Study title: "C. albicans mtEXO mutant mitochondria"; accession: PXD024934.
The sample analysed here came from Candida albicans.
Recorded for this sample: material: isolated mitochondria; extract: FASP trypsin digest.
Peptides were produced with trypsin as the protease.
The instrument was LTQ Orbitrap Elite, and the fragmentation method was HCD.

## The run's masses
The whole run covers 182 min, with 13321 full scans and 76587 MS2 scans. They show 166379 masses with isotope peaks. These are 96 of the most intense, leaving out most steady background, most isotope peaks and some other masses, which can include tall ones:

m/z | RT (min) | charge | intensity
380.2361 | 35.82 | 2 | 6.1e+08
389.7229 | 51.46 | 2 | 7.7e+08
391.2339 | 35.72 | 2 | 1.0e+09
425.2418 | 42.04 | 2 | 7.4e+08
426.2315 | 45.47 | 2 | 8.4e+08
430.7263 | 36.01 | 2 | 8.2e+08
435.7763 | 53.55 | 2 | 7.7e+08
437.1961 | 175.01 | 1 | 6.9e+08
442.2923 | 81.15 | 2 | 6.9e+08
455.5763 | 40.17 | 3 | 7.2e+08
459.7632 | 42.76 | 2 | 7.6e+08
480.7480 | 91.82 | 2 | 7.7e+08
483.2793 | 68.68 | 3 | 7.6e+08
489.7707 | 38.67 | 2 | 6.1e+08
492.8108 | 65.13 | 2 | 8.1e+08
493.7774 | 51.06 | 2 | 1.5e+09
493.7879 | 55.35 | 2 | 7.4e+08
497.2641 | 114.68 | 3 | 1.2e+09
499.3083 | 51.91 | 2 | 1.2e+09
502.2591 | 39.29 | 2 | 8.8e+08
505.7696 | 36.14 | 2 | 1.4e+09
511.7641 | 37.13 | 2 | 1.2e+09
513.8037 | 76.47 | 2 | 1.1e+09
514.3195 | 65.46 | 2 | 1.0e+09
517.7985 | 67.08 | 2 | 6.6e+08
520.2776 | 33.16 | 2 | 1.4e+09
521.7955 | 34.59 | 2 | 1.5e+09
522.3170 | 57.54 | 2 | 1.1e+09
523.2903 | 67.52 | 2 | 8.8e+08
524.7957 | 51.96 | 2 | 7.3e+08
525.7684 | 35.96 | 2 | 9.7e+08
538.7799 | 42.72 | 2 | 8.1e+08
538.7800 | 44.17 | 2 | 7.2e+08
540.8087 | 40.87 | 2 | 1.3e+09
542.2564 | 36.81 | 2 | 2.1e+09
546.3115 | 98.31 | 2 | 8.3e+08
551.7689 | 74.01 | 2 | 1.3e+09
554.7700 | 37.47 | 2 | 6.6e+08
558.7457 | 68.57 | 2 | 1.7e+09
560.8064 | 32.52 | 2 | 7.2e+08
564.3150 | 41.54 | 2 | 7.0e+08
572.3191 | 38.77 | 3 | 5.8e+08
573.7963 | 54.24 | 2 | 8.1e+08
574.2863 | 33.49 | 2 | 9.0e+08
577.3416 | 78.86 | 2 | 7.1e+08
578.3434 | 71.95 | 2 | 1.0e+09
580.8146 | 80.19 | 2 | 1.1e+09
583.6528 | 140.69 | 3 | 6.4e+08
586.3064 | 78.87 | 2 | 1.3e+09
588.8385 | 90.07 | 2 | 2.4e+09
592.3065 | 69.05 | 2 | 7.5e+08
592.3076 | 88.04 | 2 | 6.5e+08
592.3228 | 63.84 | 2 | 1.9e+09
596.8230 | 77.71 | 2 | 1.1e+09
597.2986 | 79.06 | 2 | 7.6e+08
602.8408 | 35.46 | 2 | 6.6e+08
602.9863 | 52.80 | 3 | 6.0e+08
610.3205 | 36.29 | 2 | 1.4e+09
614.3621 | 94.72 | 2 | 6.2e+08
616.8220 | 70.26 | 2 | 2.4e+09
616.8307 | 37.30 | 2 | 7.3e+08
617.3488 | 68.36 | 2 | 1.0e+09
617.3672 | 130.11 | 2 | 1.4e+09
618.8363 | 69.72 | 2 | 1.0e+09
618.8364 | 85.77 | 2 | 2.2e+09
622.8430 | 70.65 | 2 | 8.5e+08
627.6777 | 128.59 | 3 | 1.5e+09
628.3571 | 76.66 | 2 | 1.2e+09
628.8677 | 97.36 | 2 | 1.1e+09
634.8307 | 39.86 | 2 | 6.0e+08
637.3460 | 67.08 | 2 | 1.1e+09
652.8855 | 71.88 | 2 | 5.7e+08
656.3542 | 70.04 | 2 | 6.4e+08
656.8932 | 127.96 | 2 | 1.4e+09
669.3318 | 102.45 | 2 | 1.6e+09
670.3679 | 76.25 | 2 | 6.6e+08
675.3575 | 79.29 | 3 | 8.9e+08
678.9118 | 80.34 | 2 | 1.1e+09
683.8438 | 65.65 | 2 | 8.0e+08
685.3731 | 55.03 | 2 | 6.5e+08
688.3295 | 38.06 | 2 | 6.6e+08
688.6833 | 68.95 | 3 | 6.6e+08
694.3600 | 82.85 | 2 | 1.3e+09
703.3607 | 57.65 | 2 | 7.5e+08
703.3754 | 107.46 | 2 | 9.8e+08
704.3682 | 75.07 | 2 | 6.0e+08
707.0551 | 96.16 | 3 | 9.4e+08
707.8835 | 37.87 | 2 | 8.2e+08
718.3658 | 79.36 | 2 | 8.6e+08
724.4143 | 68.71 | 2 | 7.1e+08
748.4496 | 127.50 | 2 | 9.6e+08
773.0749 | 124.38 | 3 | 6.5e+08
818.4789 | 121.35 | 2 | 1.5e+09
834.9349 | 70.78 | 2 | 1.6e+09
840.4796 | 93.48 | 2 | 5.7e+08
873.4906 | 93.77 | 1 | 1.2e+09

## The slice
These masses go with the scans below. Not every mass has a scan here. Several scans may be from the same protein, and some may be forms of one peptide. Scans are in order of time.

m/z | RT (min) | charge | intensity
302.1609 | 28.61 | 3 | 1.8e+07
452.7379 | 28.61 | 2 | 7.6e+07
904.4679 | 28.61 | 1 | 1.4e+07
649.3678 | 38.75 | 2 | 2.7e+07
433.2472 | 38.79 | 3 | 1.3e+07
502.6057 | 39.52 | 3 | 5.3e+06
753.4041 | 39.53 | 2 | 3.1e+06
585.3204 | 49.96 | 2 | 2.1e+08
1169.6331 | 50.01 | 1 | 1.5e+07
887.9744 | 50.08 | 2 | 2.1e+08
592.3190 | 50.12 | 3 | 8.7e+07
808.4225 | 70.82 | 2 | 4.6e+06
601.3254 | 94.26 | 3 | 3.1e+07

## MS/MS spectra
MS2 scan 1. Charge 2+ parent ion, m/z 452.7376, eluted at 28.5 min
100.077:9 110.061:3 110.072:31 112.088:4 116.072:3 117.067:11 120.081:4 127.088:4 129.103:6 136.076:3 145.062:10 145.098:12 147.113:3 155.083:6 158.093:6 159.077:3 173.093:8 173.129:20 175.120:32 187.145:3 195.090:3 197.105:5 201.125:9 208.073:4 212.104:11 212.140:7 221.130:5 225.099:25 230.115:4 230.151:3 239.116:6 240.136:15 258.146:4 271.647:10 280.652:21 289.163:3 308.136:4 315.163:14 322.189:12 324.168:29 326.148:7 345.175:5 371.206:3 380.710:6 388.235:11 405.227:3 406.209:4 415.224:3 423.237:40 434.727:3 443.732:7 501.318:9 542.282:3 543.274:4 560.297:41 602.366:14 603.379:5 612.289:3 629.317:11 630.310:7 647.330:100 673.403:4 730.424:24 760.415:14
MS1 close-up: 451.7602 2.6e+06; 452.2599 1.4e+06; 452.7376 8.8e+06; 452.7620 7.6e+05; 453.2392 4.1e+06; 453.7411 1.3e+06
Top candidate: GSISHTFR (almost certain)
Interpreted peaks:
- immonium H, 110.072
- immonium R-17, 112.088
- a2, 117.067
- immonium F, 120.081
- b2, 145.062
- y1-17, 158.093
- internal SI-28, 173.129
- y1, 175.120
- internal SH-28, 197.105
- internal SI, 201.125
- internal SH, 225.099
- a3, 230.151
- internal HT, 239.116
- b3-18, 240.136
- b3, 258.146
- y4-18^2, 271.647
- y4^2, 280.652
- internal SHT-18, 308.136
- y5-18^2, 315.163
- y2, 322.189
- y5^2, 324.168
- internal SHT, 326.148
- b4, 345.175
- y6^2, 380.710
- y3-18, 405.227
- y3-17, 406.209
- y7-18^2, 415.224
- y3, 423.237
- p-18^2, 443.732
- y4-18, 542.282
- y4-17, 543.274
- y4, 560.297
- y5-18, 629.317
- y5, 647.330
- y6, 760.415

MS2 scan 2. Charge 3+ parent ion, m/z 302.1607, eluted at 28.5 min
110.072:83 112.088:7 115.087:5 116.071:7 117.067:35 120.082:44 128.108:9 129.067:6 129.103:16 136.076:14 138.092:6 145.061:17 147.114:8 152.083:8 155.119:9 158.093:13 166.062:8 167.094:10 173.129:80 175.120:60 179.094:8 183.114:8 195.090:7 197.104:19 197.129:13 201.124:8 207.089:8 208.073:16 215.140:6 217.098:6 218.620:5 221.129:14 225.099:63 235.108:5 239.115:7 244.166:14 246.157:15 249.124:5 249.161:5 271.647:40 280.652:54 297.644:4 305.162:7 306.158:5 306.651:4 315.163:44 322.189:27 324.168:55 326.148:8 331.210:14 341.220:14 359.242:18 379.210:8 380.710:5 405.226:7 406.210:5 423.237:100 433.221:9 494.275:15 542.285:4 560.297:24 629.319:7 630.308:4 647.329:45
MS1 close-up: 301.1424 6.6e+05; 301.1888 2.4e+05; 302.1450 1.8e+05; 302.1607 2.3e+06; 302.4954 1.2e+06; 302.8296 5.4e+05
The same neutral mass as scan 1, in a different charge state and at about the same time. Recurring here: scan 1's y1, y2, y3, y4, y4^2, y5, y5^2 and y6^2.
Top candidate: GSISHTFR (almost certain)
Interpreted peaks:
- immonium H, 110.072
- immonium R-17, 112.088
- a2, 117.067
- immonium F, 120.082
- b2, 145.061
- y1-17, 158.093
- internal SI-28, 173.129
- y1, 175.120
- internal SI-18, 183.114
- internal SH-28, 197.104
- internal SI, 201.124
- internal SH-18, 207.089
- internal TF-28, 221.129
- internal SH, 225.099
- internal HT, 239.115
- internal TF, 249.124
- y4-18^2, 271.647
- y4^2, 280.652
- y2-17, 305.162
- y5-18^2, 315.163
- y2, 322.189
- y5^2, 324.168
- internal SHT, 326.148
- y6^2, 380.710
- y3-18, 405.226
- y3-17, 406.210
- y3, 423.237
- y4-18, 542.285
- y4, 560.297
- y5-18, 629.319
- y5-17, 630.308
- y5, 647.329

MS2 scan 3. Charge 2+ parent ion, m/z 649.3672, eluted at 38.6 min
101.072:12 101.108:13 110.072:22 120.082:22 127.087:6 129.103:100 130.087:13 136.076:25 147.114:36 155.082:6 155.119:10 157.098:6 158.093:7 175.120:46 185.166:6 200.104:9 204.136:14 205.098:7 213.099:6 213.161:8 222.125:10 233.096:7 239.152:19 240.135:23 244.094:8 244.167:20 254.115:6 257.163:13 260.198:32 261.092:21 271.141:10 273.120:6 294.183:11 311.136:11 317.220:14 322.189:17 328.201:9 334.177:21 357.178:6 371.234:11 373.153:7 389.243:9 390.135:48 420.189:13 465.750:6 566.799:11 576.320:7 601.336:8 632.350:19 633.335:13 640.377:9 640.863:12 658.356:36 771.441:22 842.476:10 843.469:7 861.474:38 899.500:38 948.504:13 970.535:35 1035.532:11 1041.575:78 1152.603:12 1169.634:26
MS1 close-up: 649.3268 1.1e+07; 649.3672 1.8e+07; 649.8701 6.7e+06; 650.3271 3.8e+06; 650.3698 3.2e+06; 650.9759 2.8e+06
Top candidate: KQAAGALGPELSR (almost certain)
Interpreted peaks:
- immonium Q, 101.072
- a1, 101.108
- y1-17, 158.093
- y1, 175.120
- internal AAG, 200.104
- b2-18, 239.152
- b2-17, 240.135
- b2, 257.163
- internal QAA, 271.141
- b3, 328.201
- y12-18^2, 576.320
- y5, 601.336
- b7, 640.377
- y6, 658.356
- y7, 771.441
- y8, 842.476
- y9, 899.500
- y10, 970.535
- y11, 1041.575
- y12-17, 1152.603
- y12, 1169.634

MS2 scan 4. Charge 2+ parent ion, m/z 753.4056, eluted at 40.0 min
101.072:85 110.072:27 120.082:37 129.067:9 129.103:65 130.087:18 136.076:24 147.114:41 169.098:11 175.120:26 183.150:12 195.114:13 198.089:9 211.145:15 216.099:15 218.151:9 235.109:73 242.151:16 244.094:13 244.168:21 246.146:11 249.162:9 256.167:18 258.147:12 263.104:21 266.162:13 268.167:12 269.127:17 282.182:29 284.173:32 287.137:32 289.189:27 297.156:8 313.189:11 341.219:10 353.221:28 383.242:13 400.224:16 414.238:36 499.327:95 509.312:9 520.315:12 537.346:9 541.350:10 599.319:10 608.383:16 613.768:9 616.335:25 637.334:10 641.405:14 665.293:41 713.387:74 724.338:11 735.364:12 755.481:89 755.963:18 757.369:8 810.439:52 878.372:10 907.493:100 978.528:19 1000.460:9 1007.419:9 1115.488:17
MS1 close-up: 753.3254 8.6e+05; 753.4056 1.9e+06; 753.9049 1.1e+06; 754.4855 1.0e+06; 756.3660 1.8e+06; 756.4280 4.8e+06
Top candidate: ASQLQAPPPPPSSTK (almost certain)
Interpreted peaks:
- immonium Q, 101.072
- y1-18, 129.103
- y1-17, 130.087
- y1, 147.114
- b3-18, 269.127
- b3, 287.137
- internal QAP, 297.156
- internal LQA, 313.189
- b4, 400.224
- b6, 599.319
- y6, 616.335
- y7, 713.387
- y8, 810.439
- y9, 907.493
- y10, 978.528

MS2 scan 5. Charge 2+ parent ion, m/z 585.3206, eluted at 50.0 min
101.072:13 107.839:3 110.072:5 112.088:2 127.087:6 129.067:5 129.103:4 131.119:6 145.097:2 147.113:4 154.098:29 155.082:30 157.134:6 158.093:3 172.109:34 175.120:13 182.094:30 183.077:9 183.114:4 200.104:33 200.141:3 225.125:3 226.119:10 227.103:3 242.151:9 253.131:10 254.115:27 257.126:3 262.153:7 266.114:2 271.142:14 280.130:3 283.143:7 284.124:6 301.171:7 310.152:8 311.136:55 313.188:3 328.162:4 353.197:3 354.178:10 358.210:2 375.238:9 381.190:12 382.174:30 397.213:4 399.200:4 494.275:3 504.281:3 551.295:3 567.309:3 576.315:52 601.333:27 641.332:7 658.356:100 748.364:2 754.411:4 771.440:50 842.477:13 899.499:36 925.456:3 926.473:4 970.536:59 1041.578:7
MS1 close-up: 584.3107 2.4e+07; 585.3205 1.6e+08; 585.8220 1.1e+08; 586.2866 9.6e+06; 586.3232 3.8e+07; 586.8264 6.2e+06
Compared with scan 3, the neutral mass is about 128.09 Da lighter. The peaks in common include scan 3's y1, y5, y6, y7, y8, y9, y10 and y11. Shifted by that mass: scan 3's b3 to 200.104 (b2 here).
Top candidate: QAAGALGPELSR (almost certain)
Interpreted peaks:
- a1, 101.072
- immonium R-17, 112.088
- internal GP-28, 127.087
- internal AG, 129.067
- internal GP, 155.082
- y1-17, 158.093
- a2, 172.109
- y1, 175.120
- b2-18, 182.094
- b2-17, 183.077
- b2, 200.104
- internal PE, 227.103
- internal GAL, 242.151
- b3-18, 253.131
- b3-17, 254.115
- y2, 262.153
- internal GPE-18, 266.114
- b3, 271.142
- internal GPE, 284.124
- b4-18, 310.152
- b4-17, 311.136
- internal AGAL, 313.188
- b4, 328.162
- y3-17, 358.210
- y3, 375.238
- b5-18, 381.190
- b5-17, 382.174
- internal LGPE, 397.213
- b5, 399.200
- b6-18, 494.275
- y4, 504.281
- b7-18, 551.295
- p-18^2, 576.315
- y5, 601.333
- y6-17, 641.332
- y6, 658.356
- y7-17, 754.411
- y7, 771.440
- y8, 842.477
- y9, 899.499
- y10, 970.536
- y11, 1041.578

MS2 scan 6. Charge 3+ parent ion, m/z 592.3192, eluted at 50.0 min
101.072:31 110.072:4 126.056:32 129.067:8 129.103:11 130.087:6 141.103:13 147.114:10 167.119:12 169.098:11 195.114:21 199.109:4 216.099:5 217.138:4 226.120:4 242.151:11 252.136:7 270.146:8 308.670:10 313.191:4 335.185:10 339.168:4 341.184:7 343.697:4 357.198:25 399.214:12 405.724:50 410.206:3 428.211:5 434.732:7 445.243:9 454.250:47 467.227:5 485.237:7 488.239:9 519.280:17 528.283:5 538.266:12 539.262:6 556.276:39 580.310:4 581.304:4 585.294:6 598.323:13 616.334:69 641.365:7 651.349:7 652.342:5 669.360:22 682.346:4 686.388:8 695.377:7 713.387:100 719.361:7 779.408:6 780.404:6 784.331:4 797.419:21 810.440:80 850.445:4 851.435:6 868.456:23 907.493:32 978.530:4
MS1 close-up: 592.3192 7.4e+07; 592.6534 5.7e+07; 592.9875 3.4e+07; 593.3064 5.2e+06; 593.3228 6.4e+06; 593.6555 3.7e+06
Relative to scan 4, this peptide measures about 269.14 Da heavier. The peaks in common include scan 4's y1, y6, y7, y8, y9 and y10. Shifted by that mass: that scan's b3 to 556.276 (b6 here), b4 to 669.360 (b7 here), b6 to 868.456 (b9 here).
Top candidate: APTASQLQAPPPPPSSTK (almost certain)
Interpreted peaks:
- immonium Q, 101.072
- y1-18, 129.103
- y1-17, 130.087
- a2, 141.103
- y1, 147.114
- internal PP-28, 167.119
- b2, 169.098
- internal PP, 195.114
- internal PT, 199.109
- internal SQ, 216.099
- a3, 242.151
- b3-18, 252.136
- b3, 270.146
- y6^2, 308.670
- a4, 313.191
- b4, 341.184
- y7^2, 357.198
- y8^2, 405.724
- b5-18, 410.206
- b5, 428.211
- y9-18^2, 445.243
- y9^2, 454.250
- internal PTASQ, 485.237
- y5, 519.280
- a6, 528.283
- b6-18, 538.266
- b6, 556.276
- y6-18, 598.323
- y6, 616.334
- a7, 641.365
- b7-18, 651.349
- b7, 669.360
- y7-18, 695.377
- y7, 713.387
- b8-18, 779.408
- b8, 797.419
- y8, 810.440
- b9-18, 850.445
- b9-17, 851.435
- b9, 868.456
- y9, 907.493
- y10, 978.530

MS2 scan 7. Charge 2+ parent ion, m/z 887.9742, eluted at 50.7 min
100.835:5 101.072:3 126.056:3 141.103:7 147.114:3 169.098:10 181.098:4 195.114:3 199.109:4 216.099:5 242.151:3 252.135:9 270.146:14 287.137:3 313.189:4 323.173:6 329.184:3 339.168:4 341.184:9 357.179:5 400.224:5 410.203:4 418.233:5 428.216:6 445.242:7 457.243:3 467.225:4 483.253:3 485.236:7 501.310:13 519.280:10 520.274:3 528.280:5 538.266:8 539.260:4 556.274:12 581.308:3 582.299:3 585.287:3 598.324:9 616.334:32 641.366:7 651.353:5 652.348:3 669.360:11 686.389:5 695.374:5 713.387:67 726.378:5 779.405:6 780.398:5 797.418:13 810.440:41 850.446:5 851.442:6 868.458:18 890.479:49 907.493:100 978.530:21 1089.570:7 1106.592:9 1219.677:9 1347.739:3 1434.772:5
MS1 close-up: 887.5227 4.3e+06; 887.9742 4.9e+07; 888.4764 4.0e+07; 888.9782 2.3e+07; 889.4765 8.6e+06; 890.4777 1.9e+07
Same neutral mass as scan 6, at another charge. Shared peaks include that scan's b9, y1, y5, y6, y7, y8, y9 and y10.
Top candidate: APTASQLQAPPPPPSSTK (almost certain)
Interpreted peaks:
- immonium Q, 101.072
- a2, 141.103
- y1, 147.114
- b2, 169.098
- internal PT-18, 181.098
- internal PP, 195.114
- internal PT, 199.109
- internal SQ, 216.099
- a3, 242.151
- b3-18, 252.135
- b3, 270.146
- internal ASQ, 287.137
- a4, 313.189
- b4-18, 323.173
- internal SQL, 329.184
- b4, 341.184
- internal PTAS, 357.179
- a5, 400.224
- b5-18, 410.203
- b5, 428.216
- y9-18^2, 445.242
- internal SQLQ, 457.243
- internal PTASQ, 485.236
- y5, 519.280
- a6, 528.280
- b6-18, 538.266
- b6, 556.274
- y6-18, 598.324
- y6, 616.334
- a7, 641.366
- b7-18, 651.353
- b7, 669.360
- y7-18, 695.374
- y7, 713.387
- b8-18, 779.405
- b8-17, 780.398
- b8, 797.418
- y8, 810.440
- b9-18, 850.446
- b9, 868.458
- y9, 907.493
- y10, 978.530
- y11-17, 1089.570
- y11, 1106.592
- y12, 1219.677
- y13, 1347.739
- y14, 1434.772

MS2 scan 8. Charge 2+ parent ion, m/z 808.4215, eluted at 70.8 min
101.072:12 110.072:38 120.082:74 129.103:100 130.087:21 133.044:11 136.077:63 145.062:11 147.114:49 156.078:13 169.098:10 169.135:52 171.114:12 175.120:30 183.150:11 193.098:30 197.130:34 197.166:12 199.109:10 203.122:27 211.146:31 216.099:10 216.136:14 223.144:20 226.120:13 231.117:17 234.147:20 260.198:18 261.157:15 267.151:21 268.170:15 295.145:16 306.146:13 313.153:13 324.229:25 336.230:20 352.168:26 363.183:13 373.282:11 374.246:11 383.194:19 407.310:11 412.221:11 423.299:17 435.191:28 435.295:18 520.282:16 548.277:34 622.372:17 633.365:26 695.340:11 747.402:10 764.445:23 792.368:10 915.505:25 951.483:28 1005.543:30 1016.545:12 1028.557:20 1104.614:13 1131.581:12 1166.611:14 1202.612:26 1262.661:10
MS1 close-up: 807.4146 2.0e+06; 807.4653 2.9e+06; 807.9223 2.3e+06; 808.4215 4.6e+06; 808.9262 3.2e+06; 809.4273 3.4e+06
Top candidate: SGAPVADTPANPEFIK via the M+2 peak (almost certain)
Interpreted peaks:
- immonium F, 120.082
- y1-18, 129.103
- y1-17, 130.087
- b2, 145.062
- y1, 147.114
- b3, 216.099
- internal GAP, 226.120
- y2, 260.198
- internal APV, 268.170
- b4-18, 295.145
- b4, 313.153
- internal PVAD, 383.194
- b5, 412.221
- y5, 633.365
- y6, 747.402
- y8, 915.505
- y9, 1016.545
- y10, 1131.581
- y11, 1202.612

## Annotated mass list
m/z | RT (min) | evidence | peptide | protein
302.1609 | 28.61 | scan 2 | GSISHTFR | LSP1
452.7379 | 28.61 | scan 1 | GSISHTFR | LSP1
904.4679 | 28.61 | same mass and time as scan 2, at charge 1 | GSISHTFR | LSP1
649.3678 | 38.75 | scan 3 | KQAAGALGPELSR | LSP1
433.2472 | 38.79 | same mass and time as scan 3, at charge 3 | KQAAGALGPELSR | LSP1
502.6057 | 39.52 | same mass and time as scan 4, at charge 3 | ASQLQAPPPPPSSTK | LSP1
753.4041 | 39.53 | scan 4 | ASQLQAPPPPPSSTK | LSP1
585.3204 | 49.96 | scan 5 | QAAGALGPELSR | LSP1
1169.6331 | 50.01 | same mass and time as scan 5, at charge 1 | QAAGALGPELSR | LSP1
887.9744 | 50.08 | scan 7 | APTASQLQAPPPPPSSTK | LSP1
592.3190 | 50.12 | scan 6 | APTASQLQAPPPPPSSTK | LSP1
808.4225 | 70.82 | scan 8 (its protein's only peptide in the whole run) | SGAPVADTPANPEFIK via the M+2 peak | Fmp27p (A0A1D8PMC0) (rests on one peptide)
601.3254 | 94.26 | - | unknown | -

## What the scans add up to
- Scans 1, 2, 3, 4, 5, 6 and 7: 5 peptides of Lipid-binding protein (LSP1, Q59KV8). These scans cover residues 12-29 and 36-56 of its 317 residues.